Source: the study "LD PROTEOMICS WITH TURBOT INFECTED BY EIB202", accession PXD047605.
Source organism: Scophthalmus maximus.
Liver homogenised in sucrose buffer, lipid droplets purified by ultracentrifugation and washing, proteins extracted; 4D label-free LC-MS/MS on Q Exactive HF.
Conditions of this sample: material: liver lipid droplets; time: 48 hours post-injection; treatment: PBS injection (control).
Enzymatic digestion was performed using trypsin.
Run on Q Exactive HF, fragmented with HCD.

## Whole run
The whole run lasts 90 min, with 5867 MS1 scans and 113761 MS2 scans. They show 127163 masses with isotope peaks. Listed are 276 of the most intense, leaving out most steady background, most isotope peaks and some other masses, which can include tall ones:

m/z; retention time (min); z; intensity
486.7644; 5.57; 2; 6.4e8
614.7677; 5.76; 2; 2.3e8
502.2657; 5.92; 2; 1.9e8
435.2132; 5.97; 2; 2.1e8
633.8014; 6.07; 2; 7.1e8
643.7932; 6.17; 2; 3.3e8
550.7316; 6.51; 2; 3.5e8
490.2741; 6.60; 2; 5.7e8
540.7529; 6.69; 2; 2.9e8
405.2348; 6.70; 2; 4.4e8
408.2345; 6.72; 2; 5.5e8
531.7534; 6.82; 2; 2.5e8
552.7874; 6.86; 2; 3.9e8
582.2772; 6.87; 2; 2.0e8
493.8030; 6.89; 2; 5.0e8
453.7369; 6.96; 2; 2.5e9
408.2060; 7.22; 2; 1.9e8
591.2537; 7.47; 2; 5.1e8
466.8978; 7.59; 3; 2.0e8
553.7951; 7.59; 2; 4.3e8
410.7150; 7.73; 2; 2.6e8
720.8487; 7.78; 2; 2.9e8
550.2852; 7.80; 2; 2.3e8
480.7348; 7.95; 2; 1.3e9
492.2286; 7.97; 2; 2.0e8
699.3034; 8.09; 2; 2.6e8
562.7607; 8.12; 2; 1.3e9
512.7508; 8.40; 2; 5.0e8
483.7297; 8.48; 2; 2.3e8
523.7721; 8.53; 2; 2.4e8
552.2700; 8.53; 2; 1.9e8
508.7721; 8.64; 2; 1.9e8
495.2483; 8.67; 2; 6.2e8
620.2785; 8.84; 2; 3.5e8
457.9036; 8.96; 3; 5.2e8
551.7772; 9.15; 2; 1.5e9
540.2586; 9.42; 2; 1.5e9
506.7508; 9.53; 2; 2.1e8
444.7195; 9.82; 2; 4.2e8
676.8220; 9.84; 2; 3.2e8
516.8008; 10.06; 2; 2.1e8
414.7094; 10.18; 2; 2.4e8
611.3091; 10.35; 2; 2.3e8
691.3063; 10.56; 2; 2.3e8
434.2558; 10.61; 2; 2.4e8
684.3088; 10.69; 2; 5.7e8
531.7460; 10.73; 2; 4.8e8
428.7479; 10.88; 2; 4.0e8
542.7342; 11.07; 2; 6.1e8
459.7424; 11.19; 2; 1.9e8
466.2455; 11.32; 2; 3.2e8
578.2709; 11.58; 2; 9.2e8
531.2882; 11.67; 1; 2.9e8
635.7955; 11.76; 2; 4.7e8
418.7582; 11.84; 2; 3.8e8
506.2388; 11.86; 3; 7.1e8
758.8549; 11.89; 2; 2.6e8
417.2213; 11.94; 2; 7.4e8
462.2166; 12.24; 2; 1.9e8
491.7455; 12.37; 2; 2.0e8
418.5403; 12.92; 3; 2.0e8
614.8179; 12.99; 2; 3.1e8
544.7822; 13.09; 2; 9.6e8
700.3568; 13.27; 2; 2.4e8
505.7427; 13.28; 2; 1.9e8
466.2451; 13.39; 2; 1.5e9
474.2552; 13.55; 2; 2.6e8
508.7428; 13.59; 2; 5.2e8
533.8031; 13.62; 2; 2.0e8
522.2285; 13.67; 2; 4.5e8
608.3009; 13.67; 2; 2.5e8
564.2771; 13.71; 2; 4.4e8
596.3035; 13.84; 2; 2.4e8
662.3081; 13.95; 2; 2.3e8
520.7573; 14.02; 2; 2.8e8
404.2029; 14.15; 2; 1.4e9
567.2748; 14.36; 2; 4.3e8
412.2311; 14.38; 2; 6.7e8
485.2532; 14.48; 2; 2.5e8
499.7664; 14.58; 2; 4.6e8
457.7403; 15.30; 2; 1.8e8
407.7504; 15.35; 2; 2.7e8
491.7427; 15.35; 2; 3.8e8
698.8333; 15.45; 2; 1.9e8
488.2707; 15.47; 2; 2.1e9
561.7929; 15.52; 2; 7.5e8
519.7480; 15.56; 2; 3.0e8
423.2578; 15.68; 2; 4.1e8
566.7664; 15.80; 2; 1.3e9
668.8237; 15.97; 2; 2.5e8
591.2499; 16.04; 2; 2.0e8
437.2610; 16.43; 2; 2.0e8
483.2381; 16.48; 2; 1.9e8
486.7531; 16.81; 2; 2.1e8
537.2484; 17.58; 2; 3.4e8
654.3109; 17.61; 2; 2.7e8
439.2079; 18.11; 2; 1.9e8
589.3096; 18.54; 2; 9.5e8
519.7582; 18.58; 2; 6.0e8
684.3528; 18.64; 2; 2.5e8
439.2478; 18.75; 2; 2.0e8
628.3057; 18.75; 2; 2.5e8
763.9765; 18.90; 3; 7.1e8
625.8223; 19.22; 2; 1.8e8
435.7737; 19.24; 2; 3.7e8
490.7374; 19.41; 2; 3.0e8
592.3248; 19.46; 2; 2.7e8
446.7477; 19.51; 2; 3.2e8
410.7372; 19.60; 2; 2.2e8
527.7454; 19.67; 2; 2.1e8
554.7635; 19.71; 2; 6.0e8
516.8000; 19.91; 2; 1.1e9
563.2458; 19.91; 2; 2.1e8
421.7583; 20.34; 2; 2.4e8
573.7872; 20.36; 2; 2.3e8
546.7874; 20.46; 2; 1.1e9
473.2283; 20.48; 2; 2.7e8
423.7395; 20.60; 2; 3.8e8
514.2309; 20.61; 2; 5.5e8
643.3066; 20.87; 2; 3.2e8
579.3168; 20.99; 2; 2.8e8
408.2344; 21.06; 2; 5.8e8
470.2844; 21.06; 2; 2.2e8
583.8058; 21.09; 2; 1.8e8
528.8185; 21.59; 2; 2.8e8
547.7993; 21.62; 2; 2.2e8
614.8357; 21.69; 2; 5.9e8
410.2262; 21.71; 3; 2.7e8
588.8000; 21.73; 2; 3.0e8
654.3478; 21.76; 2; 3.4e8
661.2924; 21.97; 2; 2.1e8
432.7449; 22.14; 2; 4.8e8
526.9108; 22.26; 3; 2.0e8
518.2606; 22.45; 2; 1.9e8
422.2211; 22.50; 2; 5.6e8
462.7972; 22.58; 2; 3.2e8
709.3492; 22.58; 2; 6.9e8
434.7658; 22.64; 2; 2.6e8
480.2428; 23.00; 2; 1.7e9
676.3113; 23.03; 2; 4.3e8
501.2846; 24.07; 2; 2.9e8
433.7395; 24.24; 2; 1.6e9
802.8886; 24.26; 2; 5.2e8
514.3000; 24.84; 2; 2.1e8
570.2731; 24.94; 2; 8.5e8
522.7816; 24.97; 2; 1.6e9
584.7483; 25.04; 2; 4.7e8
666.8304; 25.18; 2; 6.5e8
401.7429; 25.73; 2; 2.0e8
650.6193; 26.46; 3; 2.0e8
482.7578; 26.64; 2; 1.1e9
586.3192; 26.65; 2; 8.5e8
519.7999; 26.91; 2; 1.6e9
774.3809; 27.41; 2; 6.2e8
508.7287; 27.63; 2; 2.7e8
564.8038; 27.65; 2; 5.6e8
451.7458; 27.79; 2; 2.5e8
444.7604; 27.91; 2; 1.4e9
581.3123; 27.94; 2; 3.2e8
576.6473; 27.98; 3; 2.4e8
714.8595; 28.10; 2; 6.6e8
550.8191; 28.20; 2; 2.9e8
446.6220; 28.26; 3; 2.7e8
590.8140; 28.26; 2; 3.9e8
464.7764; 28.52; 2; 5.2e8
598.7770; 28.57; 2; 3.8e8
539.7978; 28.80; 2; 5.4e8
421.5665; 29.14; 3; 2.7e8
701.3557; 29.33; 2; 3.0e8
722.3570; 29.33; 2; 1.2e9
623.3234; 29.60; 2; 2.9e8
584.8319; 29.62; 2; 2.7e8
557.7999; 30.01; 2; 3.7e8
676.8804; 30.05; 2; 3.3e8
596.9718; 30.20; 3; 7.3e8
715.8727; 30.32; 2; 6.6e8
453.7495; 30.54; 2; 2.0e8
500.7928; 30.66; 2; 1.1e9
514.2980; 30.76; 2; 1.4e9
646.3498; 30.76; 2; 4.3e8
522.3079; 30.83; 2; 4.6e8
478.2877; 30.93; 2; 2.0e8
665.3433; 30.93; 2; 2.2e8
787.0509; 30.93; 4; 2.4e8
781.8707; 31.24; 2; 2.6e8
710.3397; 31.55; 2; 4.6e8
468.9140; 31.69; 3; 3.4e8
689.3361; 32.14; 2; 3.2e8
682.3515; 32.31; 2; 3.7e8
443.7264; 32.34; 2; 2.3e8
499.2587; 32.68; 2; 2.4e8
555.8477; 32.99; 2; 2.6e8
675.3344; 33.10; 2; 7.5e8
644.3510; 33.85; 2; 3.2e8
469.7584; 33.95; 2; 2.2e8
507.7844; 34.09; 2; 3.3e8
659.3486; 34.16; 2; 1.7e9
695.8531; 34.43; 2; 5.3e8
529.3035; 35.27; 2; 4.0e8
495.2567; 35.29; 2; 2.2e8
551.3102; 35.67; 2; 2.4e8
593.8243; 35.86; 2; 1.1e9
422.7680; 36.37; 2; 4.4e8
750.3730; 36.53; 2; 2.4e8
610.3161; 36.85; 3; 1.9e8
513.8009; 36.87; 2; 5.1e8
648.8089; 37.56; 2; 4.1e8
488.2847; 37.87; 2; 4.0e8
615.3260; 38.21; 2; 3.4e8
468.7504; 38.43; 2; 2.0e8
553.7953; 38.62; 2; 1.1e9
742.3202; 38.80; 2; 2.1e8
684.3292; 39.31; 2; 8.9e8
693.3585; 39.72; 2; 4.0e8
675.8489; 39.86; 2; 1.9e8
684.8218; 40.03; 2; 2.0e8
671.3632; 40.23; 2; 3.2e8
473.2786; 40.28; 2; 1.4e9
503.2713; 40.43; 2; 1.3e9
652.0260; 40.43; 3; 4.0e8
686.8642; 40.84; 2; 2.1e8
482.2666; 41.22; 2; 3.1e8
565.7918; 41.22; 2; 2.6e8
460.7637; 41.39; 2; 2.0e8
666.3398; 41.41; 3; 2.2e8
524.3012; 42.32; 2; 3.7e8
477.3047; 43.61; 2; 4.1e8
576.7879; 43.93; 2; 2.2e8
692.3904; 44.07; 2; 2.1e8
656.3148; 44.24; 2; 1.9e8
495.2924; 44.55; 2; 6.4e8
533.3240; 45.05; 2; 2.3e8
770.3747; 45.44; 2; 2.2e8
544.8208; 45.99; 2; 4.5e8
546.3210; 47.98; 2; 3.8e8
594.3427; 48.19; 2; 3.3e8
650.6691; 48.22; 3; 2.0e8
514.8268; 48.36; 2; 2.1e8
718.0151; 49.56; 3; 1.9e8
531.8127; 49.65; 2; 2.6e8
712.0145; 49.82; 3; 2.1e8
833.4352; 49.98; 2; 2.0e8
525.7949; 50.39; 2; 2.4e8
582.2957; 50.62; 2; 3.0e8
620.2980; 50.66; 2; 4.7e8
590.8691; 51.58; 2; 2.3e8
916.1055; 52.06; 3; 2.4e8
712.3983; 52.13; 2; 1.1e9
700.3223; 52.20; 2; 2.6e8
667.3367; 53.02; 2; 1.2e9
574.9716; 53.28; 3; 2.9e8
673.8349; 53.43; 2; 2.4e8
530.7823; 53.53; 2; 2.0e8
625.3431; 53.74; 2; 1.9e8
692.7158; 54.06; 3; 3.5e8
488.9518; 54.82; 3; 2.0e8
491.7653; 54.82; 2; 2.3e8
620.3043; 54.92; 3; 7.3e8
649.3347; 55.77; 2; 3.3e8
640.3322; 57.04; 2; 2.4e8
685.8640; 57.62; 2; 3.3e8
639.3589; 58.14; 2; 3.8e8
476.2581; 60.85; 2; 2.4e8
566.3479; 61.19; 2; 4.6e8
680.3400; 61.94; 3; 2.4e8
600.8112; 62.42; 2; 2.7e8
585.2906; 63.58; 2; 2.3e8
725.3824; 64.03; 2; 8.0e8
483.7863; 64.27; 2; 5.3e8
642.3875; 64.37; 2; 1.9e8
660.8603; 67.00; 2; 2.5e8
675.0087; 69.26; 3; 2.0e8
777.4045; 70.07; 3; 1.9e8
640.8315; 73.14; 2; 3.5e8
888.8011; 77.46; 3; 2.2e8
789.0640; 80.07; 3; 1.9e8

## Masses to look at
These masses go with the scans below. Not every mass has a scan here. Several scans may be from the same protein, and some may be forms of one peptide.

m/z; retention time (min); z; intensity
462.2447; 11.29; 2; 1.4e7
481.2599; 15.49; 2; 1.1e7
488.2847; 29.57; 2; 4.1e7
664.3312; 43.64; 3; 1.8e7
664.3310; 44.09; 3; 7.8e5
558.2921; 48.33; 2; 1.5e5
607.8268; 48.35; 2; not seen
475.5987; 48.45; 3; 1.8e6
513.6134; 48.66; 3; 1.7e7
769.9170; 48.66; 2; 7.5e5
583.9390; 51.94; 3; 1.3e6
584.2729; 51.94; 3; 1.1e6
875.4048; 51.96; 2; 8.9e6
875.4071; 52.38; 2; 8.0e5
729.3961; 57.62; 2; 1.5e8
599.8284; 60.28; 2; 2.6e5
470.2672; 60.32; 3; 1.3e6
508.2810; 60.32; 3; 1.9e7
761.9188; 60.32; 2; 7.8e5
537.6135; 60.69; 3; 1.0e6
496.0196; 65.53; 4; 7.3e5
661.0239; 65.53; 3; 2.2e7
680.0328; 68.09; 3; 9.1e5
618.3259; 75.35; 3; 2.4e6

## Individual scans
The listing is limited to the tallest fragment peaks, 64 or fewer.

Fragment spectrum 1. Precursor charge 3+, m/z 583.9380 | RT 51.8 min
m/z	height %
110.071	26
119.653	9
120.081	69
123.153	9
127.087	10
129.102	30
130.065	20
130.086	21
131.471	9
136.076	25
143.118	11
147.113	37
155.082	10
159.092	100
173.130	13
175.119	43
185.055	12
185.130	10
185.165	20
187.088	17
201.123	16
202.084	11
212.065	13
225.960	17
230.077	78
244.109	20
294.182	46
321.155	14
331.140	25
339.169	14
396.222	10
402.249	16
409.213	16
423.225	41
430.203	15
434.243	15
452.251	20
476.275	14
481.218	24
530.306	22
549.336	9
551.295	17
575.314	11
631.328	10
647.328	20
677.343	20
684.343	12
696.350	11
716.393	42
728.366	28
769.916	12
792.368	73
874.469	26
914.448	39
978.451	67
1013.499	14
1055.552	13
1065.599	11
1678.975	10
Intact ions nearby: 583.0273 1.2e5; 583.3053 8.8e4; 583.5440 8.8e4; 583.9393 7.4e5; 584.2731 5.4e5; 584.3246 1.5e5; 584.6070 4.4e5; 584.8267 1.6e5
Peak assignments: 175.119 y1; 402.249 y3; 530.306 y4; 677.343 y5; 792.368 y6; 978.451 y7; 230.077 b2; 728.366 y6-CH4SO; 914.448 y7-CH4SO; 481.218 y7-NH3 2+; 212.065 b2-H2O; 202.084 a2; 331.140 internal SGW; 159.092 imm(W)
Match: DNISGWVWDM(+15.99)QQVR
Confidence: 99%
Source protein: Uncharacterized protein (F2P81_000476, A0A6A4TL87)

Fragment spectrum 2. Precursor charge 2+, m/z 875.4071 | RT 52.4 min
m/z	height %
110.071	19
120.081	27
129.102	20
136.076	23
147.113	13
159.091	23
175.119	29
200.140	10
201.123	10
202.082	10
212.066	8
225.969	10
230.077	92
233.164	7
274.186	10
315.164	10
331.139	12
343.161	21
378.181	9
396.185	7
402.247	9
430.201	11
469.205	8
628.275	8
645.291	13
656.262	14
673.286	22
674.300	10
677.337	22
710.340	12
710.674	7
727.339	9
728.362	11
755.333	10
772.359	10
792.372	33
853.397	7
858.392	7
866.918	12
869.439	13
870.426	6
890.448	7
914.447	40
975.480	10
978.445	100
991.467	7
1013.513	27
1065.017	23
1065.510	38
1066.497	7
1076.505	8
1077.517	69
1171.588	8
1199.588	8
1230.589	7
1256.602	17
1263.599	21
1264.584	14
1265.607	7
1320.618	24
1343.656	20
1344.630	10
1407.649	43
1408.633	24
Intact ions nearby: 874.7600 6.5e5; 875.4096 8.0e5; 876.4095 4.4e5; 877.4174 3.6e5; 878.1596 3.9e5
Same neutral mass as scan 1, in a different charge state. Recurring here: that scan's b2, y1, y3, y5, y6 and y7.
Peak assignments: 175.119 y1; 274.186 y2; 402.247 y3; 677.337 y5; 792.372 y6; 978.445 y7; 1077.517 y8; 1263.599 y9; 1320.618 y10; 1407.649 y11; 230.077 b2; 343.161 b3; 430.201 b4; 673.286 b6; 772.359 b7; 914.447 y7-CH4SO; 1013.513 y8-CH4SO; 1343.656 y11-CH4SO; 212.066 b2-H2O; 469.205 b5-H2O; 656.262 b6-NH3; 755.333 b7-NH3; 202.082 a2; 315.164 a3; 201.123 internal IS; 331.139 internal SGW; 159.091 imm(W)
Match: DNISGWVWDM(+15.99)QQVR
Confidence: 99%
Source protein: Uncharacterized protein (F2P81_000476, A0A6A4TL87)

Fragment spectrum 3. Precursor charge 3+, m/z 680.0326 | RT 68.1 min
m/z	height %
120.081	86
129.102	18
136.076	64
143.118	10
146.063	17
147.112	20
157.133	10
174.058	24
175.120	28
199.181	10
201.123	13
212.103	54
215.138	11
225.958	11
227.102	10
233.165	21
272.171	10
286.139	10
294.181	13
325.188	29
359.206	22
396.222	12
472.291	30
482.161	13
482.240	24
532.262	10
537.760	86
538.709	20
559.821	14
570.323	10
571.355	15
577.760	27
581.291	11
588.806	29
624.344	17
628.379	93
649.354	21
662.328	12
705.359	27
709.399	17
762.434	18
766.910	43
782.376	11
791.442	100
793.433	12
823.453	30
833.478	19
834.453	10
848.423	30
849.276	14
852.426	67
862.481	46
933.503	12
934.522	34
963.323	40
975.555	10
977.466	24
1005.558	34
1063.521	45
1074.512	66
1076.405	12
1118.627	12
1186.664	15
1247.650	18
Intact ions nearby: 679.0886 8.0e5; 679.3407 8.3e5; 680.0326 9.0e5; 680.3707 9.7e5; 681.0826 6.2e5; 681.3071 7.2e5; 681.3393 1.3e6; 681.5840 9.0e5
Peak assignments: 175.120 y1; 272.171 y2; 359.206 y3; 472.291 y4; 571.355 y5; 628.379 y6; 791.442 y7; 396.222 y7 2+; 862.481 y8; 975.555 y9; 1186.664 y11; 705.359 b5; 852.426 b6; 1063.521 b8; 532.262 b8 2+; 588.806 b9 2+; 1247.650 b10; 201.123 internal LS; 212.103 internal PN; 325.188 internal PNL; 120.081 imm(F); 136.076 imm(Y)
Match: KYD(+57.02)QLFPNLAYGVLSPR
Confidence: 25%
Not ruled out: K(+57.02)YDQLFPNLAYGVLSPR - 5%
These differ only in where the modification sits.
Source protein: Uncharacterized protein (F2P81_000476, A0A6A4TL87), if the peptide is right

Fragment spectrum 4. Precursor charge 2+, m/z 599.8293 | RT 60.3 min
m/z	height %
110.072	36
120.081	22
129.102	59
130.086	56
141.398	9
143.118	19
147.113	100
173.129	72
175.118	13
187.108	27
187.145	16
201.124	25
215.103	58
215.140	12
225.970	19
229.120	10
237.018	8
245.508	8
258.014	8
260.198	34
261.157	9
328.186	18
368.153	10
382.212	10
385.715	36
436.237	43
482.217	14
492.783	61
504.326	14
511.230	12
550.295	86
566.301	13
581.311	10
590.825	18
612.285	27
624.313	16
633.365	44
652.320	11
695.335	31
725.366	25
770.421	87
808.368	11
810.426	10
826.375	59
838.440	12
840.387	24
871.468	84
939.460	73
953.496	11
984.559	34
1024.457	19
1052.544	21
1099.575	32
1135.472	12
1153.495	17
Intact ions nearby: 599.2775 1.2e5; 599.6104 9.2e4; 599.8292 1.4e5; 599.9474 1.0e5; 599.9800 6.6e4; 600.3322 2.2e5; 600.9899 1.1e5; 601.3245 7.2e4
Peak assignments: 147.113 y1; 260.198 y2; 504.326 y4; 633.365 y5; 770.421 y6; 385.715 y6 2+; 871.468 y7; 436.237 y7 2+; 984.559 y8; 492.783 y8 2+; 1099.575 y9; 550.295 y9 2+; 215.103 b2; 328.186 b3; 566.301 b5; 695.335 b6; 826.375 b7; 939.460 b8; 1052.544 b9; 129.102 y1-H2O; 130.086 y1-NH3; 808.368 b7-H2O; 187.108 a2; 590.825 precursor-H2O 2+; 187.145 internal LT-CO; 201.124 internal DL-CO; 215.140 internal LT; 229.120 internal DL; 511.230 internal HEML; 110.072 imm(H)
Match: VDLTHEMLLK
Confidence: 99%
Source protein: Uncharacterized protein (F2P81_000476, A0A6A4TL87)

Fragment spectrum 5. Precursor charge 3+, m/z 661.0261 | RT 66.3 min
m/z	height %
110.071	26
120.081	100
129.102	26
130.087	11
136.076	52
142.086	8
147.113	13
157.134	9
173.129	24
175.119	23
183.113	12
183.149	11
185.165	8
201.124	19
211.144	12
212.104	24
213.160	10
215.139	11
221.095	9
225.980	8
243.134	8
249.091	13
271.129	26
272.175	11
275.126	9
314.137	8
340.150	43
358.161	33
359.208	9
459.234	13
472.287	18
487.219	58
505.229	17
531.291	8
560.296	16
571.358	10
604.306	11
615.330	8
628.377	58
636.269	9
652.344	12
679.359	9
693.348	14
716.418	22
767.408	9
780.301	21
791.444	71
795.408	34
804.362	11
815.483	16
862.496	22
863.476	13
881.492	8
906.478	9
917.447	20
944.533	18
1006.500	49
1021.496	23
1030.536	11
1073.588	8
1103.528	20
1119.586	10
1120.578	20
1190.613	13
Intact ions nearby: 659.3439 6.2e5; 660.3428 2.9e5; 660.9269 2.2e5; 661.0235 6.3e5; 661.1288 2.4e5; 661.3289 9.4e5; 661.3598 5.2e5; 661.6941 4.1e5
Peak assignments: 175.119 y1; 272.175 y2; 359.208 y3; 472.287 y4; 571.358 y5; 628.377 y6; 791.444 y7; 795.408 b6; 1006.500 b8; 1119.586 b9; 560.296 b9 2+; 1190.613 b10; 767.408 a6; 120.081 imm(F); 136.076 imm(Y)
Match: KYDQLFPNLAYGVLSPR
Confidence: 99%
Source protein: Uncharacterized protein (F2P81_000476, A0A6A4TL87)

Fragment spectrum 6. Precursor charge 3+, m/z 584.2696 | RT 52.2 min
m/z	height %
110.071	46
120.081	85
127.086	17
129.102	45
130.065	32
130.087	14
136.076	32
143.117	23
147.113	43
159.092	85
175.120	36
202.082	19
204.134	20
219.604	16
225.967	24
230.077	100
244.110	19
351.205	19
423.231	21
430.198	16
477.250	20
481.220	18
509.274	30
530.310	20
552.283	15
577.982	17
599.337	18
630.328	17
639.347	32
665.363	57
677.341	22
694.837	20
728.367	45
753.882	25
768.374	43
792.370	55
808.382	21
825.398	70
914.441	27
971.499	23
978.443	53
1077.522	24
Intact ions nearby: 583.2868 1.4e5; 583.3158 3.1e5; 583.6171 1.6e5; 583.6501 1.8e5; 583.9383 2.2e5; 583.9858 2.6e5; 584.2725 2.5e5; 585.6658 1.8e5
Peak assignments: 175.120 y1; 530.310 y4; 677.341 y5; 792.370 y6; 978.443 y7; 1077.522 y8; 230.077 b2; 430.198 b4; 728.367 y6-CH4SO; 481.220 y7-NH3 2+; 202.082 a2; 159.092 imm(W)
Match: DNISGWVWDM(+15.99)QQVR via the M+1 peak
Confidence: 90%
Source protein: Uncharacterized protein (F2P81_000476, A0A6A4TL87)

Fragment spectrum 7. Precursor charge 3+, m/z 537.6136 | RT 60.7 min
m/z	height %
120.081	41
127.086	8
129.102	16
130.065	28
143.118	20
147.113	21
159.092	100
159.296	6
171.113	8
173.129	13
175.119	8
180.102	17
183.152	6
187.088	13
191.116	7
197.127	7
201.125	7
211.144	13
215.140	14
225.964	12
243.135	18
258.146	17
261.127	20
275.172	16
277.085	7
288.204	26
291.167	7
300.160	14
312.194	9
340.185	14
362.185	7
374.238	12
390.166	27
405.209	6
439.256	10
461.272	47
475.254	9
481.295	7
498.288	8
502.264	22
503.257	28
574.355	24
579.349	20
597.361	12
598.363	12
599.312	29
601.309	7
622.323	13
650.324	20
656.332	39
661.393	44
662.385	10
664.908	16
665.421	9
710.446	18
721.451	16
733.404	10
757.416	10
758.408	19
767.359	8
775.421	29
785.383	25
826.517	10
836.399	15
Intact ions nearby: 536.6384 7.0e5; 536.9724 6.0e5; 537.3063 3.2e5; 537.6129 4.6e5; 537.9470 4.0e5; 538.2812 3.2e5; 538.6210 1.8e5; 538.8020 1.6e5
Peak assignments: 147.113 y1; 275.172 y2; 374.238 y3; 461.272 y4; 574.355 y5; 661.393 y6; 775.421 y7; 261.127 b2; 390.166 b3; 503.257 b4; 650.324 b5; 836.399 b6; 129.102 y1-H2O; 258.146 y2-NH3; 757.416 y7-H2O; 758.408 y7-NH3; 197.127 b2-CH4SO; 439.256 b4-CH4SO; 622.323 a5; 173.129 internal SL-CO; 201.125 internal SL; 215.140 internal EL-CO; 243.135 internal EL; 277.085 internal M(+15.99)E; 120.081 imm(F); 159.092 imm(W)
Match: LM(+15.99)ELFWNSLSVQK
Confidence: 99%
Source protein: Uncharacterized protein (F2P81_000476, A0A6A4TL87)

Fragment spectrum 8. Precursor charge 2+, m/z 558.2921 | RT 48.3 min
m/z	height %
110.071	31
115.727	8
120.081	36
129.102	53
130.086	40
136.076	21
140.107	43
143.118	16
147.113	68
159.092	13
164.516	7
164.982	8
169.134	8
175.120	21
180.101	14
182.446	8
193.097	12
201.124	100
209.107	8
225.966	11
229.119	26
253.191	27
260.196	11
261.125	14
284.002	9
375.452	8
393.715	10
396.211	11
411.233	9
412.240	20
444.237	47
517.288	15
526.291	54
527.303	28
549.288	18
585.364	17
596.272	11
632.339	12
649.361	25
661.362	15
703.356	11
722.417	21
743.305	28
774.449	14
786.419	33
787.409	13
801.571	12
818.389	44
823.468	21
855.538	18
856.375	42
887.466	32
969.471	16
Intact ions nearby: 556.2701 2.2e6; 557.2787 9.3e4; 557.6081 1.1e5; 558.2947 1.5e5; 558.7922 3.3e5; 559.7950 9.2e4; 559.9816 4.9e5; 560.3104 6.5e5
Against scan 4, this peptide measures about 83.07 Da lighter. The peaks in common include that scan's y1 and y2. Shifted by that mass: that scan's b7 to 743.305 (b6 here), b9 to 969.471 (b8 here).
Peak assignments: 147.113 y1; 260.196 y2; 649.361 y5; 786.419 y6; 393.715 y6 2+; 887.466 y7; 444.237 y7 2+; 229.119 b2; 596.272 b5; 743.305 b6; 969.471 b8; 129.102 y1-H2O; 130.086 y1-NH3; 585.364 y5-CH4SO; 632.339 y5-NH3; 722.417 y6-CH4SO; 823.468 y7-CH4SO; 412.240 y7-CH4SO 2+; 201.124 a2; 526.291 precursor-CH4SO 2+; 549.288 precursor-H2O 2+; 261.125 internal M(+15.99)L; 110.071 imm(H)
Match: DLTHEM(+15.99)LLK
Confidence: 99%
Source protein: Uncharacterized protein (F2P81_000476, A0A6A4TL87)

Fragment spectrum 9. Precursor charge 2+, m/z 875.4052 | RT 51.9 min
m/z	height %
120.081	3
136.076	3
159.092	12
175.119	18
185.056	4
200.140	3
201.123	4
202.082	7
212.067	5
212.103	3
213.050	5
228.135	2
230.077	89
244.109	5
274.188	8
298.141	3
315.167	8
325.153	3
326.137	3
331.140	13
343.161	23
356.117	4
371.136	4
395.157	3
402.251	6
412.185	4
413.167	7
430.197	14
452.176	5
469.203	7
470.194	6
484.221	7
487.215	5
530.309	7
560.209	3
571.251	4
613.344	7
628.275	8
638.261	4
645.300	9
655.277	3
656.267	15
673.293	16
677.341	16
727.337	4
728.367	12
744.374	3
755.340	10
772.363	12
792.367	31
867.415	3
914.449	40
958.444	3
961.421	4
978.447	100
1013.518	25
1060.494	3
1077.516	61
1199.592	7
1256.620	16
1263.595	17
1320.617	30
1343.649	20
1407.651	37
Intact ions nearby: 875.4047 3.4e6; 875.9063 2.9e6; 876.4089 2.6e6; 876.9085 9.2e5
The same neutral mass as scan 1, at another charge and at about the same time. The peaks in common include scan 1's b2, y1, y4, y5, y6 and y7.
Peak assignments: 175.119 y1; 274.188 y2; 530.309 y4; 677.341 y5; 792.367 y6; 978.447 y7; 1077.516 y8; 1263.595 y9; 1320.617 y10; 1407.651 y11; 230.077 b2; 343.161 b3; 430.197 b4; 487.215 b5; 673.293 b6; 772.363 b7; 958.444 b8; 613.344 y5-CH4SO; 728.367 y6-CH4SO; 914.449 y7-CH4SO; 961.421 y7-NH3; 1013.518 y8-CH4SO; 1060.494 y8-NH3; 1199.592 y9-CH4SO; 1256.620 y10-CH4SO; 1343.649 y11-CH4SO; 212.067 b2-H2O; 213.050 b2-NH3; 325.153 b3-H2O; 326.137 b3-NH3; 412.185 b4-H2O; 413.167 b4-NH3; 469.203 b5-H2O; 656.267 b6-NH3; 755.340 b7-NH3; 202.082 a2; 315.167 a3; 645.300 a6; 744.374 a7; 200.140 internal NI-CO; 201.123 internal IS; 228.135 internal NI; 244.109 internal GW; 331.140 internal SGW; 159.092 imm(W)
Match: DNISGWVWDM(+15.99)QQVR
Confidence: 99%
Source protein: Uncharacterized protein (F2P81_000476, A0A6A4TL87)

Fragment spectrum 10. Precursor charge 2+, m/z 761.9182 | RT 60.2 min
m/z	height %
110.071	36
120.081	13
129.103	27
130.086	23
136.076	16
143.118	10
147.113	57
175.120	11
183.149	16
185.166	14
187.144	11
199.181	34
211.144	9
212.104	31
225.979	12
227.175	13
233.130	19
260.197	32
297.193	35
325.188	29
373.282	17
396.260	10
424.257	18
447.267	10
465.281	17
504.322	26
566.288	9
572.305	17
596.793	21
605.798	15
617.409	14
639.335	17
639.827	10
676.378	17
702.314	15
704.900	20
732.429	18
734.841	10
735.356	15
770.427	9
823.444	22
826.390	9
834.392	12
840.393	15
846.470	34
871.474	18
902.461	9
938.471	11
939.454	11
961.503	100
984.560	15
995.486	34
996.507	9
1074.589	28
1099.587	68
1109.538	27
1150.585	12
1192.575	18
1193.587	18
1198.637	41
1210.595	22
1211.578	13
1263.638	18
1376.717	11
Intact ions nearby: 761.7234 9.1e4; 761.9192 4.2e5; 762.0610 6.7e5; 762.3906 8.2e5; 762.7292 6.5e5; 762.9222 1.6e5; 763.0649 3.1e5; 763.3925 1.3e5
Against scan 4, the neutral mass is about 324.18 Da heavier. Recurring here: scan 4's y1, y2, y4, y6, y7, y8 and y9. Shifted by that mass: scan 4's b8 to 1263.638 (b12 here), b9 to 1376.717 (b13 here).
Peak assignments: 147.113 y1; 260.197 y2; 373.282 y3; 504.322 y4; 770.427 y6; 871.474 y7; 984.560 y8; 1099.587 y9; 704.900 y12 2+; 212.104 b3; 325.188 b4; 424.257 b5; 1263.638 b12; 1376.717 b13; 129.103 y1-H2O; 130.086 y1-NH3; 297.193 a4; 396.260 a5; 110.071 imm(H)
Match: GGPLVDLTHEMLLK
Confidence: 99%
Source protein: Uncharacterized protein (F2P81_000476, A0A6A4TL87)

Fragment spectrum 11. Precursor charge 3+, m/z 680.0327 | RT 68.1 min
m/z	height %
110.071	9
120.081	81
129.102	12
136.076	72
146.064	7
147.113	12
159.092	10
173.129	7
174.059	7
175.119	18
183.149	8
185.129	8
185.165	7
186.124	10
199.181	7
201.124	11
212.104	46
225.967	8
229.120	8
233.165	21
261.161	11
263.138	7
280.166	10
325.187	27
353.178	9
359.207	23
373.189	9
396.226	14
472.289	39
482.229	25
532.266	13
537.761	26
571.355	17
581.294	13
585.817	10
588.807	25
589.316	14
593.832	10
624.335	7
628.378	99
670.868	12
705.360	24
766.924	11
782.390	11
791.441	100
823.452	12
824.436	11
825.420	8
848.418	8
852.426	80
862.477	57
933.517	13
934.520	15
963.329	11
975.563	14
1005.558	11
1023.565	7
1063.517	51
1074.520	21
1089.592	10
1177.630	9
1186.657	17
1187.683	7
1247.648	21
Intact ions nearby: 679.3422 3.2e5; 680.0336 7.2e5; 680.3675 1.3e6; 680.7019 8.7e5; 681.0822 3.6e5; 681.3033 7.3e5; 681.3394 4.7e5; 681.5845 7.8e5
Peak assignments: 175.119 y1; 359.207 y3; 472.289 y4; 571.355 y5; 628.378 y6; 791.441 y7; 396.226 y7 2+; 862.477 y8; 975.563 y9; 1089.592 y10; 1186.657 y11; 593.832 y11 2+; 705.360 b5; 353.178 b5 2+; 852.426 b6; 1063.517 b8; 532.266 b8 2+; 588.807 b9 2+; 1247.648 b10; 624.335 b10 2+; 824.436 a6; 173.129 internal LS-CO; 185.129 internal LA; 201.124 internal LS; 212.104 internal PN; 233.165 internal LF-CO; 261.161 internal LF; 325.187 internal PNL; 120.081 imm(F); 136.076 imm(Y)
Match: K(+57.02)YDQLFPNLAYGVLSPR
Confidence: 35%
Not ruled out: (+57.02)-KYDQLFPNLAYGVLSPR - 25%; KYD(+57.02)QLFPNLAYGVLSPR - 10%
These differ only in where the modification sits.
Source protein: Uncharacterized protein (F2P81_000476, A0A6A4TL87), if the peptide is right

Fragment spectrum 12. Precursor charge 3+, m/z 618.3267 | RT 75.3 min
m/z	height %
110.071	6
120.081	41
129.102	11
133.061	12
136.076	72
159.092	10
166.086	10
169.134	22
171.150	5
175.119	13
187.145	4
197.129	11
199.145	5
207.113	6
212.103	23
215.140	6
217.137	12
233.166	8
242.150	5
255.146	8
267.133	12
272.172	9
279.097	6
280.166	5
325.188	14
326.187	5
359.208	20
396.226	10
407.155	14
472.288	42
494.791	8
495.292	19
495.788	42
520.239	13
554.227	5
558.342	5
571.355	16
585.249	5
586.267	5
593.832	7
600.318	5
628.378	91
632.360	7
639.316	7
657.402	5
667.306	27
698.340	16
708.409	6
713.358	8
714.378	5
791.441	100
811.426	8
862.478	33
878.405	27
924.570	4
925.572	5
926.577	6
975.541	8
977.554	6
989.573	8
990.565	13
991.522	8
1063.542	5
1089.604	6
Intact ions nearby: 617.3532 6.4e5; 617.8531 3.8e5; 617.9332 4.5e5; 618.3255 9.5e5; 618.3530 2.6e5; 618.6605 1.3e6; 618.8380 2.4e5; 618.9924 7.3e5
Relative to scan 5, this peptide measures about 128.10 Da lighter. Shared peaks include scan 5's y1, y2, y4, y5, y6 and y7. Shifted by that mass: that scan's b6 to 667.306 (b5 here), b8 to 878.405 (b7 here).
Peak assignments: 175.119 y1; 272.172 y2; 472.288 y4; 571.355 y5; 628.378 y6; 791.441 y7; 396.226 y7 2+; 862.478 y8; 1089.604 y10; 593.832 y11 2+; 279.097 b2; 407.155 b3; 520.239 b4; 667.306 b5; 878.405 b7; 255.146 y2-NH3; 639.316 a5; 212.103 internal PN; 242.150 internal QL; 325.188 internal PNL; 120.081 imm(F); 136.076 imm(Y)
Match: YDQLFPNLAYGVLSPR
Confidence: 99%
Source protein: Uncharacterized protein (F2P81_000476, A0A6A4TL87)

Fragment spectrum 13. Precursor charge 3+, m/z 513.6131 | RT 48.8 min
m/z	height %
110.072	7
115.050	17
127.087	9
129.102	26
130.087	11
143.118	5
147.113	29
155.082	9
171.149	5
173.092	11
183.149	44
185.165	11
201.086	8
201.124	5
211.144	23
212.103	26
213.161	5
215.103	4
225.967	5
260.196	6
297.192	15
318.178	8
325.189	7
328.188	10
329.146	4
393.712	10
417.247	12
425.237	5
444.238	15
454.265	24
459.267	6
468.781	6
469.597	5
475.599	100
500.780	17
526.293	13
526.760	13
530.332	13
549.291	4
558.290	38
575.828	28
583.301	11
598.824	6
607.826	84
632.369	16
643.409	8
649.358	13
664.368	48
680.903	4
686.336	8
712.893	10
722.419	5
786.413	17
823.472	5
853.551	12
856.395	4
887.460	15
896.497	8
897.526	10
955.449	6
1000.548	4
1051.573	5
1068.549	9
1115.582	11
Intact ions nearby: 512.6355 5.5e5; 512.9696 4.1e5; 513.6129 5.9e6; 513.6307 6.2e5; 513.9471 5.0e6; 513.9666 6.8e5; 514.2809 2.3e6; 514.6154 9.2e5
Against scan 10, this peptide measures about 16.00 Da heavier. Recurring here: scan 10's b3, b4, y1 and y2. Shifted by that mass, divided by the ion's charge: that scan's y6 to 786.413, y7 to 887.460, y8 to 1000.548, y9 to 1115.582, y12 2+ to 712.893.
Peak assignments: 147.113 y1; 260.196 y2; 649.358 y5; 786.413 y6; 393.712 y6 2+; 887.460 y7; 444.238 y7 2+; 1000.548 y8; 500.780 y8 2+; 1115.582 y9; 558.290 y9 2+; 607.826 y10 2+; 664.368 y11 2+; 712.893 y12 2+; 475.599 y12 3+; 115.050 b2; 212.103 b3; 325.189 b4; 129.102 y1-H2O; 130.087 y1-NH3; 722.419 y6-CH4SO; 468.781 y8-CH4SO 2+; 1051.573 y9-CH4SO; 526.293 y9-CH4SO 2+; 549.291 y9-H2O 2+; 575.828 y10-CH4SO 2+; 598.824 y10-H2O 2+; 632.369 y11-CH4SO 2+; 297.192 a4; 127.087 internal GP-CO; 155.082 internal GP; 183.149 internal PL-CO; 185.165 internal LV-CO; 211.144 internal PL; 213.161 internal LV; 215.103 internal VD; 328.188 internal LVD; 425.237 internal PLVD; 110.072 imm(H)
Match: GGPLVDLTHEM(+15.99)LLK
Confidence: 99%
Source protein: Uncharacterized protein (F2P81_000476, A0A6A4TL87)

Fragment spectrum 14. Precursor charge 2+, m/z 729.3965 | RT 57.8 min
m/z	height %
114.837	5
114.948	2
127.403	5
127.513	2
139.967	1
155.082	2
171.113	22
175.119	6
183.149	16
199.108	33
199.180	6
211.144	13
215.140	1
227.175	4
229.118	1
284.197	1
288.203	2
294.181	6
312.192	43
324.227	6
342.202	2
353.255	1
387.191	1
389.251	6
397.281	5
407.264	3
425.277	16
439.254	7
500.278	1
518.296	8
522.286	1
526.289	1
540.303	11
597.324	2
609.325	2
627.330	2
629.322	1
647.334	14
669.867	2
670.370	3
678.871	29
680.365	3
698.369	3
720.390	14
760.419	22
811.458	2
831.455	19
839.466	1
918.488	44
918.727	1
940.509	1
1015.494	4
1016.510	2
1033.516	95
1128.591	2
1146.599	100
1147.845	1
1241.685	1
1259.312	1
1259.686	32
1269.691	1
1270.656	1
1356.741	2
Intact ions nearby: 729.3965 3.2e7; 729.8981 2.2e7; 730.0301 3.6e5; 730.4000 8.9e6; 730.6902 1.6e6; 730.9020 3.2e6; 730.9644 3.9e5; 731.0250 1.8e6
Peak assignments: 175.119 y1; 288.203 y2; 389.251 y3; 518.296 y4; 647.334 y5; 760.419 y6; 831.455 y7; 918.488 y8; 1033.516 y9; 1146.599 y10; 1259.686 y11; 1356.741 y12; 678.871 y12 2+; 199.108 b2; 312.192 b3; 425.277 b4; 540.303 b5; 627.330 b6; 698.369 b7; 811.458 b8; 500.278 y4-H2O; 629.322 y5-H2O; 1128.591 y10-H2O; 669.867 y12-H2O 2+; 294.181 b3-H2O; 407.264 b4-H2O; 522.286 b5-H2O; 609.325 b6-H2O; 680.365 b7-H2O; 171.113 a2; 284.197 a3; 397.281 a4; 720.390 precursor-H2O 2+; 183.149 internal PI-CO; 199.180 internal IL-CO; 211.144 internal PI; 215.140 internal TL; 227.175 internal IL; 229.118 internal LD; 324.227 internal PIL; 342.202 internal ILD; 387.191 internal LDSA; 439.254 internal PILD; 526.289 internal PILDS; 597.324 internal PILDSA; 670.370 y12-H2O 2+ 13C
Match: TPILDSALEETLR
Confidence: 99%
Source protein: Uncharacterized protein (F2P81_000476, A0A6A4TL87)

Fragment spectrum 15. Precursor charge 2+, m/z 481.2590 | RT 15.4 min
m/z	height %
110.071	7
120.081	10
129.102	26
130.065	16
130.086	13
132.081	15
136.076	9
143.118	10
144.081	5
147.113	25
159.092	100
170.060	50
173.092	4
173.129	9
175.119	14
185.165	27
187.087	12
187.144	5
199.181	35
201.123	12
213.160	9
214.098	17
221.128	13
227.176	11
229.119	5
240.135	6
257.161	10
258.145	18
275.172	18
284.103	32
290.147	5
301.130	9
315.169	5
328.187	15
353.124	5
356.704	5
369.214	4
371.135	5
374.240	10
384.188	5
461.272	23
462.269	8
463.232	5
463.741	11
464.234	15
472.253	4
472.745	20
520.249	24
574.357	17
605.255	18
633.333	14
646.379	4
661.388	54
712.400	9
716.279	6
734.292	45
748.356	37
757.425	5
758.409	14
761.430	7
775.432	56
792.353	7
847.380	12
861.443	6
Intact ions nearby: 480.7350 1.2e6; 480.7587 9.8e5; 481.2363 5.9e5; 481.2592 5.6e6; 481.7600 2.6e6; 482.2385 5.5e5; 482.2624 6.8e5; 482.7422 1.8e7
Relative to scan 7, the neutral mass is about 649.32 Da lighter. Shared peaks include scan 7's y1, y2, y3, y4, y5, y6 and y7.
Peak assignments: 147.113 y1; 275.172 y2; 374.240 y3; 461.272 y4; 574.357 y5; 661.388 y6; 775.432 y7; 301.130 b2; 129.102 y1-H2O; 130.086 y1-NH3; 257.161 y2-H2O; 258.145 y2-NH3; 757.425 y7-H2O; 758.409 y7-NH3; 284.103 b2-NH3; 371.135 b3-NH3; 472.253 precursor-H2O 2+; 472.745 precursor-NH3 2+; 173.129 internal SL-CO; 201.123 internal SL; 315.169 internal NSL; 159.092 imm(W)
Match: WNSLSVQK
Confidence: 99%
Source protein: Uncharacterized protein (F2P81_000476, A0A6A4TL87)

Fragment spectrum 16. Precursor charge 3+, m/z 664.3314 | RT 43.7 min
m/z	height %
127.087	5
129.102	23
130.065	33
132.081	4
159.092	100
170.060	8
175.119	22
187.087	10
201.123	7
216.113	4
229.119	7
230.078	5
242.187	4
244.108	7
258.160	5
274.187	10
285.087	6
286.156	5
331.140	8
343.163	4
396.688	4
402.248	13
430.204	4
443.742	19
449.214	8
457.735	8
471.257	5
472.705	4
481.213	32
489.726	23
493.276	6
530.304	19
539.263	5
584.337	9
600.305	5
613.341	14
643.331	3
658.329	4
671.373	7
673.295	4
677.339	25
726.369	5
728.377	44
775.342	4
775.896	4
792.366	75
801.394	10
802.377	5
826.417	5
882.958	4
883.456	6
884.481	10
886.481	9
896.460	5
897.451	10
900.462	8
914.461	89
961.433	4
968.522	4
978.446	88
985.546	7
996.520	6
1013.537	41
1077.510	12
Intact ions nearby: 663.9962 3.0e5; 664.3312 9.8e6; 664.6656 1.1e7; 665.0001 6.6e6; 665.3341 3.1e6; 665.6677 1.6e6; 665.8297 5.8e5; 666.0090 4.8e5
Relative to scan 2, this peptide measures about 241.17 Da heavier. The peaks in common include that scan's y1, y2, y3, y5, y6, y7 and y8. Moved by the same mass: that scan's b2 to 471.257 (b4 here), b3 to 584.337 (b5 here), b4 to 671.373 (b6 here), b6 to 914.461 (b8 here), b7 to 1013.537 (b9 here).
Peak assignments: 175.119 y1; 274.187 y2; 402.248 y3; 530.304 y4; 677.339 y5; 792.366 y6; 396.688 y6 2+; 978.446 y7; 489.726 y7 2+; 1077.510 y8; 539.263 y8 2+; 242.187 b2; 471.257 b4; 584.337 b5; 671.373 b6; 914.461 b8; 457.735 b8 2+; 1013.537 b9; 600.305 b10 2+; 613.341 y5-CH4SO; 775.342 y6-NH3; 961.433 y7-NH3; 481.213 y7-NH3 2+; 896.460 b8-H2O; 897.451 b8-NH3; 996.520 b9-NH3; 886.481 a8; 985.546 a9; 658.329 precursor-H2O 3+; 201.123 internal IS; 216.113 internal GW-CO; 230.078 internal DN; 244.108 internal GW; 258.160 internal WV-CO; 286.156 internal WV; 331.140 internal SGW; 343.163 internal DNI; 159.092 imm(W)
Match: IKDNISGWVWDM(+15.99)QQVR
Confidence: 98%
Source protein: Uncharacterized protein (F2P81_000476, A0A6A4TL87)

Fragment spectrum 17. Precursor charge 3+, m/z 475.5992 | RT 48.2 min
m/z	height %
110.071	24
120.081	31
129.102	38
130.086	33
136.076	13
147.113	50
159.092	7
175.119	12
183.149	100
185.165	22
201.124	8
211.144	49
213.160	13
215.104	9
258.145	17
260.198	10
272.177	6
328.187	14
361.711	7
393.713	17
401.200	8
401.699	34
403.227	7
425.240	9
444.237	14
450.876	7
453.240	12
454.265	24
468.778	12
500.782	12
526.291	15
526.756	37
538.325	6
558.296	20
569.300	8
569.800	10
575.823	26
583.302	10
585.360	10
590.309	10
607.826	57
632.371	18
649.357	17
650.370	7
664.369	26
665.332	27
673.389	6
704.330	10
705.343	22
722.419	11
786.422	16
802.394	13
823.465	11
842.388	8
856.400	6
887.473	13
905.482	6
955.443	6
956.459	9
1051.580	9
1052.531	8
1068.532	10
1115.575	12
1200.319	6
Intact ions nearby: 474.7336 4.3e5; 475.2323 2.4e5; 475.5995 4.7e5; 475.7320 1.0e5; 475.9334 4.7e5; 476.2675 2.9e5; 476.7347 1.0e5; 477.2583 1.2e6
Compared with scan 13, this peptide measures about 114.04 Da lighter. Recurring here: that scan's y6 2+, y7, y7 2+, y8 2+, y9, y9 2+, y10 2+ and y11 2+. Moved by the same mass: that scan's b4 to 211.144 (b2 here).
Peak assignments: 147.113 y1; 260.198 y2; 649.357 y5; 786.422 y6; 393.713 y6 2+; 887.473 y7; 444.237 y7 2+; 500.782 y8 2+; 1115.575 y9; 558.296 y9 2+; 607.826 y10 2+; 664.369 y11 2+; 211.144 b2; 425.240 b4; 538.325 b5; 905.482 b8; 453.240 b8 2+; 526.756 b9 2+; 583.302 b10 2+; 129.102 y1-H2O; 130.086 y1-NH3; 585.360 y5-CH4SO; 722.419 y6-CH4SO; 823.465 y7-CH4SO; 468.778 y8-CH4SO 2+; 1051.580 y9-CH4SO; 526.291 y9-CH4SO 2+; 632.371 y11-CH4SO 2+; 183.149 a2; 454.265 precursor-CH4SO 3+; 185.165 internal LV-CO; 213.160 internal LV; 215.104 internal VD; 328.187 internal LVD; 110.071 imm(H)
Match: PLVDLTHEM(+15.99)LLK
Confidence: 99%
Source protein: Uncharacterized protein (F2P81_000476, A0A6A4TL87)

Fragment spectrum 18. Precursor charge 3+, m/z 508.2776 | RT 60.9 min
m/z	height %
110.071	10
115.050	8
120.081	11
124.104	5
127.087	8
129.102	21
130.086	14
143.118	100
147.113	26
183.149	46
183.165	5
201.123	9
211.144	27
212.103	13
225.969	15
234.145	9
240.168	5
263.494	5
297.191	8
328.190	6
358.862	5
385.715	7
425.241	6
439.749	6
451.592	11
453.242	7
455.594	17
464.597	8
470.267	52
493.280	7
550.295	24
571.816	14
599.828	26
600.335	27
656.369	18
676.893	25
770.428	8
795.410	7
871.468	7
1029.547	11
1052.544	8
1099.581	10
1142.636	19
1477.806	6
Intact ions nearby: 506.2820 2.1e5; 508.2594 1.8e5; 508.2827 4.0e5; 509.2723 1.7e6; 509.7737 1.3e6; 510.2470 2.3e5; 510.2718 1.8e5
The same neutral mass as scan 10, at another charge. Recurring here: that scan's b3, y1, y6, y7 and y9.
Peak assignments: 147.113 y1; 770.428 y6; 385.715 y6 2+; 871.468 y7; 1099.581 y9; 550.295 y9 2+; 599.828 y10 2+; 656.369 y11 2+; 470.267 y12 3+; 115.050 b2; 212.103 b3; 129.102 y1-H2O; 130.086 y1-NH3; 425.241 internal PLVD; 110.071 imm(H); 600.335 y10 2+ 13C
Match: GGPLVDLTHEMLLK
Confidence: 90%
Source protein: Uncharacterized protein (F2P81_000476, A0A6A4TL87)

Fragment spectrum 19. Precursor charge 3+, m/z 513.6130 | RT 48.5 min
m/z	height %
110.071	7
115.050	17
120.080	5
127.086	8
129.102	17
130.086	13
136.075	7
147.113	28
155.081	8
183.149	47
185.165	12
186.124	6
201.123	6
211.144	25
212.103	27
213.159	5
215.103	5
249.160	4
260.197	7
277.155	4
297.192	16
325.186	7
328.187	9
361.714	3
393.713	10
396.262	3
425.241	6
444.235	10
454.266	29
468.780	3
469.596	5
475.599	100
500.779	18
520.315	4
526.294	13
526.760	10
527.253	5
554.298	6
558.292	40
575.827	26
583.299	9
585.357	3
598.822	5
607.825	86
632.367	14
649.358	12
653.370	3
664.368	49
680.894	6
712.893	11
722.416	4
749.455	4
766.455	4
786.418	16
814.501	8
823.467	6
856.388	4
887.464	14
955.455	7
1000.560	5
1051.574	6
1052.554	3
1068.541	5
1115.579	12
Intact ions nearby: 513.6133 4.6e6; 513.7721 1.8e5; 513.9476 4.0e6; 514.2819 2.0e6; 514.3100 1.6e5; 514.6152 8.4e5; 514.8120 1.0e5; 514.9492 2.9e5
Same precursor as scan 13 and at about the same time. The peaks in common include that scan's y7 2+, y8 2+, y9, y9 2+, y10 2+, y11 2+, y12 2+ and y12 3+.
Peak assignments: 147.113 y1; 260.197 y2; 520.315 y4; 649.358 y5; 786.418 y6; 393.713 y6 2+; 887.464 y7; 444.235 y7 2+; 500.779 y8 2+; 1115.579 y9; 558.292 y9 2+; 607.825 y10 2+; 664.368 y11 2+; 712.893 y12 2+; 475.599 y12 3+; 115.050 b2; 212.103 b3; 325.186 b4; 129.102 y1-H2O; 130.086 y1-NH3; 585.357 y5-CH4SO; 722.416 y6-CH4SO; 361.714 y6-CH4SO 2+; 823.467 y7-CH4SO; 468.780 y8-CH4SO 2+; 1051.574 y9-CH4SO; 526.294 y9-CH4SO 2+; 575.827 y10-CH4SO 2+; 598.822 y10-H2O 2+; 632.367 y11-CH4SO 2+; 680.894 y12-CH4SO 2+; 297.192 a4; 127.086 internal GP-CO; 155.081 internal GP; 183.149 internal PL-CO; 185.165 internal LV-CO; 211.144 internal PL; 213.159 internal LV; 215.103 internal VD; 328.187 internal LVD; 425.241 internal PLVD; 110.071 imm(H)
Match: GGPLVDLTHEM(+15.99)LLK
Confidence: 99%
Source protein: Uncharacterized protein (F2P81_000476, A0A6A4TL87)

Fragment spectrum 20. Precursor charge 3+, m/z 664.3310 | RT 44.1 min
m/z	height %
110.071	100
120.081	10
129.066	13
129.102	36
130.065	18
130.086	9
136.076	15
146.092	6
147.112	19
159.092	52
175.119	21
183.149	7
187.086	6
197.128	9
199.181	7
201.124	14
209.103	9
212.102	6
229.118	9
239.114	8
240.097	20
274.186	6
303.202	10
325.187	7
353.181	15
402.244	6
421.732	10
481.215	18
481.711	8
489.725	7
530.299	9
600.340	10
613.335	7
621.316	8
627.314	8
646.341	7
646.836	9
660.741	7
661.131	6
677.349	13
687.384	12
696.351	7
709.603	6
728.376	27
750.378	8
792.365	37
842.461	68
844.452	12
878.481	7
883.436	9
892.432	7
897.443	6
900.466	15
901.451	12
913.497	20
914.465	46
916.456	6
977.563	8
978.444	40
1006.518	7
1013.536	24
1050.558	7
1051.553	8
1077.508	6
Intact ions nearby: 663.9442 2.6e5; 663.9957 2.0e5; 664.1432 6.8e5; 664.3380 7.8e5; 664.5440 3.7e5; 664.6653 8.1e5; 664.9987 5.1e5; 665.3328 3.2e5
The same precursor as scan 16 and at about the same time. The peaks in common include that scan's y1, y2, y3, y4, y6, y7, y7 2+ and y8.
Peak assignments: 175.119 y1; 274.186 y2; 402.244 y3; 530.299 y4; 792.365 y6; 978.444 y7; 489.725 y7 2+; 1077.508 y8; 914.465 b8; 1013.536 b9; 613.335 y5-CH4SO; 481.215 y7-NH3 2+; 897.443 b8-NH3; 159.092 imm(W)
Match: IKDNISGWVWDM(+15.99)QQVR
Confidence: 99%
Source protein: Uncharacterized protein (F2P81_000476, A0A6A4TL87)
Probable second peptide in the scan: QQLISYHTEGQGEDKEVPLLHAPVEVDGVK, charge 5, m/z 663.94; its peaks: 147.112 y1; 303.202 y3; 646.341 y6; 842.461 y8; 913.497 y9; 1050.558 y10

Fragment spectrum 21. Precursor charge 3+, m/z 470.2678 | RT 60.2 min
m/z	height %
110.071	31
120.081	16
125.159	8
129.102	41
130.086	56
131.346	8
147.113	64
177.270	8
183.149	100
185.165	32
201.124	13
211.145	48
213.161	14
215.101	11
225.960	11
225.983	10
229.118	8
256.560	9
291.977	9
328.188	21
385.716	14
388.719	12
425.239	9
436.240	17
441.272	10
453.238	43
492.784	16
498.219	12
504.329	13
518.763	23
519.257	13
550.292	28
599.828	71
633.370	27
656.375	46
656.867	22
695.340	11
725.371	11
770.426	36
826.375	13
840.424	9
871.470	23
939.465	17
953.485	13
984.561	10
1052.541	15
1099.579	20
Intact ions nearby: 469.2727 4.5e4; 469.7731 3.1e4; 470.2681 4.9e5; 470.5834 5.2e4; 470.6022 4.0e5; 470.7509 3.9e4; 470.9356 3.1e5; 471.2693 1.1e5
Compared with scan 17, the neutral mass is about 15.99 Da lighter. Shared peaks include that scan's b2, b4, b8 2+ and y1. Moved by the same mass, divided by the ion's charge: scan 17's b9 2+ to 518.763, y5 to 633.370, y6 to 770.426, y6 2+ to 385.716, y7 to 871.470.
Peak assignments: 147.113 y1; 504.329 y4; 633.370 y5; 770.426 y6; 385.716 y6 2+; 871.470 y7; 436.240 y7 2+; 984.561 y8; 492.784 y8 2+; 1099.579 y9; 550.292 y9 2+; 599.828 y10 2+; 656.375 y11 2+; 211.145 b2; 425.239 b4; 388.719 b7 2+; 453.238 b8 2+; 518.763 b9 2+; 129.102 y1-H2O; 130.086 y1-NH3; 183.149 a2; 185.165 internal LV-CO; 201.124 internal DL-CO; 213.161 internal LV; 215.101 internal VD; 229.118 internal DL; 328.188 internal LVD; 441.272 internal LVDL; 110.071 imm(H)
Match: PLVDLTHEMLLK
Confidence: 99%
Source protein: Uncharacterized protein (F2P81_000476, A0A6A4TL87)

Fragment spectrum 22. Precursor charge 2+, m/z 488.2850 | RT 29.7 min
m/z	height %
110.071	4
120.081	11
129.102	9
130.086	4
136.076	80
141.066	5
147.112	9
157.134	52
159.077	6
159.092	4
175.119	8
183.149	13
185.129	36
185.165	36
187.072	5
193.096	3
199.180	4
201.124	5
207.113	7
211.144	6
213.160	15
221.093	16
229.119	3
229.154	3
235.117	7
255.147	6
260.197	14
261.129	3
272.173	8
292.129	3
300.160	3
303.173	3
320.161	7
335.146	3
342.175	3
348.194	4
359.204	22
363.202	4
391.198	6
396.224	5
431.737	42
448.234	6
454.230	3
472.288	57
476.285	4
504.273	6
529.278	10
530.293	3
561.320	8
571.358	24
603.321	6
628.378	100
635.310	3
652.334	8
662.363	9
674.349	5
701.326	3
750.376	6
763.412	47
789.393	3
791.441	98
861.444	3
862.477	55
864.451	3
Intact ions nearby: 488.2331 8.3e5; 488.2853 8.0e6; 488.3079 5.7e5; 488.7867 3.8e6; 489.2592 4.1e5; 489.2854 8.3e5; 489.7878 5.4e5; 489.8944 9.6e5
Compared with scan 12, the neutral mass is about 877.40 Da lighter. The peaks in common include scan 12's y1, y2, y4, y5, y6, y7, y7 2+ and y8.
Peak assignments: 175.119 y1; 272.173 y2; 359.204 y3; 472.288 y4; 571.358 y5; 628.378 y6; 791.441 y7; 396.224 y7 2+; 862.477 y8; 185.129 b2; 348.194 b3; 255.147 y2-NH3; 342.175 y3-NH3; 157.134 a2; 185.165 internal VL-CO; 193.096 internal YG-CO; 201.124 internal LS; 213.160 internal VL; 221.093 internal YG; 292.129 internal AYG; 320.161 internal YGV; 391.198 internal AYGV; 136.076 imm(Y)
Match: LAYGVLSPR
Confidence: 99%
Source protein: Uncharacterized protein (F2P81_000476, A0A6A4TL87)

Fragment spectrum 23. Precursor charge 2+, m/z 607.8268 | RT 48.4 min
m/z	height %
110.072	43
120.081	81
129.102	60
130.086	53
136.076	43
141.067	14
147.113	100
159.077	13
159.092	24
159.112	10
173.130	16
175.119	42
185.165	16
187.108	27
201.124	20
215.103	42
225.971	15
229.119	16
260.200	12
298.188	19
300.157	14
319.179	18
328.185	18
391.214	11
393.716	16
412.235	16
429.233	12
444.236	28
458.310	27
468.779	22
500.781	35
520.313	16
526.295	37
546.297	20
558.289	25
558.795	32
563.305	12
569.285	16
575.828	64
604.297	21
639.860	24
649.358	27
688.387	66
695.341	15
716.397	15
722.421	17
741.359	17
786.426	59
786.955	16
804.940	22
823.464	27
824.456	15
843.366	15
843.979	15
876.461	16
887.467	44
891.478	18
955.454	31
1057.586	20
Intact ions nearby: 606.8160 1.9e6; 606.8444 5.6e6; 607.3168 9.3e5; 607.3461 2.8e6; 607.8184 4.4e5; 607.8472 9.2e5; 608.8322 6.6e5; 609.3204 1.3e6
Against scan 4, the neutral mass is about 16.00 Da heavier. Recurring here: that scan's b2, b3, b6, y1 and y2. Shifted by that mass, divided by the ion's charge: scan 4's b8 to 955.454, y4 to 520.313, y5 to 649.358, y6 to 786.426, y6 2+ to 393.716.
Peak assignments: 147.113 y1; 260.200 y2; 520.313 y4; 649.358 y5; 786.426 y6; 393.716 y6 2+; 887.467 y7; 444.236 y7 2+; 500.781 y8 2+; 558.289 y9 2+; 215.103 b2; 328.185 b3; 429.233 b4; 695.341 b6; 955.454 b8; 129.102 y1-H2O; 130.086 y1-NH3; 722.421 y6-CH4SO; 823.464 y7-CH4SO; 412.235 y7-CH4SO 2+; 468.779 y8-CH4SO 2+; 526.295 y9-CH4SO 2+; 187.108 a2; 575.828 precursor-CH4SO 2+; 110.072 imm(H); 558.795 y9 2+ 13C
Match: VDLTHEM(+15.99)LLK
Confidence: 99%
Source protein: Uncharacterized protein (F2P81_000476, A0A6A4TL87)

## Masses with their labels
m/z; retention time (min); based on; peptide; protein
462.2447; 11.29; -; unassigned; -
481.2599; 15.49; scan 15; WNSLSVQK; Uncharacterized protein (A0A6A4TL87)
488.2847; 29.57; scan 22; LAYGVLSPR; Uncharacterized protein (A0A6A4TL87)
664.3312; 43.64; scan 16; IKDNISGWVWDM(+15.99)QQVR; Uncharacterized protein (A0A6A4TL87)
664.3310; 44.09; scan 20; IKDNISGWVWDM(+15.99)QQVR; Uncharacterized protein (A0A6A4TL87)
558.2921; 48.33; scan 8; DLTHEM(+15.99)LLK; Uncharacterized protein (A0A6A4TL87)
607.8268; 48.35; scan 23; VDLTHEM(+15.99)LLK; Uncharacterized protein (A0A6A4TL87)
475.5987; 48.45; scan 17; PLVDLTHEM(+15.99)LLK; Uncharacterized protein (A0A6A4TL87)
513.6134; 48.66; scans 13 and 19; GGPLVDLTHEM(+15.99)LLK; Uncharacterized protein (A0A6A4TL87)
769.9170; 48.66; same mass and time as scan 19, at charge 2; GGPLVDLTHEM(+15.99)LLK; Uncharacterized protein (A0A6A4TL87)
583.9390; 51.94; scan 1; DNISGWVWDM(+15.99)QQVR; Uncharacterized protein (A0A6A4TL87)
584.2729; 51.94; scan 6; DNISGWVWDM(+15.99)QQVR via the M+1 peak; Uncharacterized protein (A0A6A4TL87)
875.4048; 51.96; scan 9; DNISGWVWDM(+15.99)QQVR; Uncharacterized protein (A0A6A4TL87)
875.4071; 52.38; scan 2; DNISGWVWDM(+15.99)QQVR; Uncharacterized protein (A0A6A4TL87)
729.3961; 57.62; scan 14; TPILDSALEETLR; Uncharacterized protein (A0A6A4TL87)
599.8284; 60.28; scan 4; VDLTHEMLLK; Uncharacterized protein (A0A6A4TL87)
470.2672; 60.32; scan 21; PLVDLTHEMLLK; Uncharacterized protein (A0A6A4TL87)
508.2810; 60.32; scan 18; GGPLVDLTHEMLLK; Uncharacterized protein (A0A6A4TL87)
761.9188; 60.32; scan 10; GGPLVDLTHEMLLK; Uncharacterized protein (A0A6A4TL87)
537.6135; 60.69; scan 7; LM(+15.99)ELFWNSLSVQK; Uncharacterized protein (A0A6A4TL87)
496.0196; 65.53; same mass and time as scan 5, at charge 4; KYDQLFPNLAYGVLSPR; Uncharacterized protein (A0A6A4TL87)
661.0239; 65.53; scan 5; KYDQLFPNLAYGVLSPR; Uncharacterized protein (A0A6A4TL87)
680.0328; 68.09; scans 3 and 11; K(+57.02)YDQLFPNLAYGVLSPR (only a guess); Uncharacterized protein (A0A6A4TL87), if the peptide is right
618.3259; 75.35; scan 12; YDQLFPNLAYGVLSPR; Uncharacterized protein (A0A6A4TL87)

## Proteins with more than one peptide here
- Scans 1, 2, 4, 5, 6, 7, 8, 9, 10, 12, 13, 14, 15, 16, 17, 18, 19, 20, 21, 22 and 23: 12 peptides of Uncharacterized protein (F2P81_000476, A0A6A4TL87). These scans cover residues 217-233, 241-253, 416-431 and 495-521 of its 815 residues. Scans 3 and 11 may belong here too.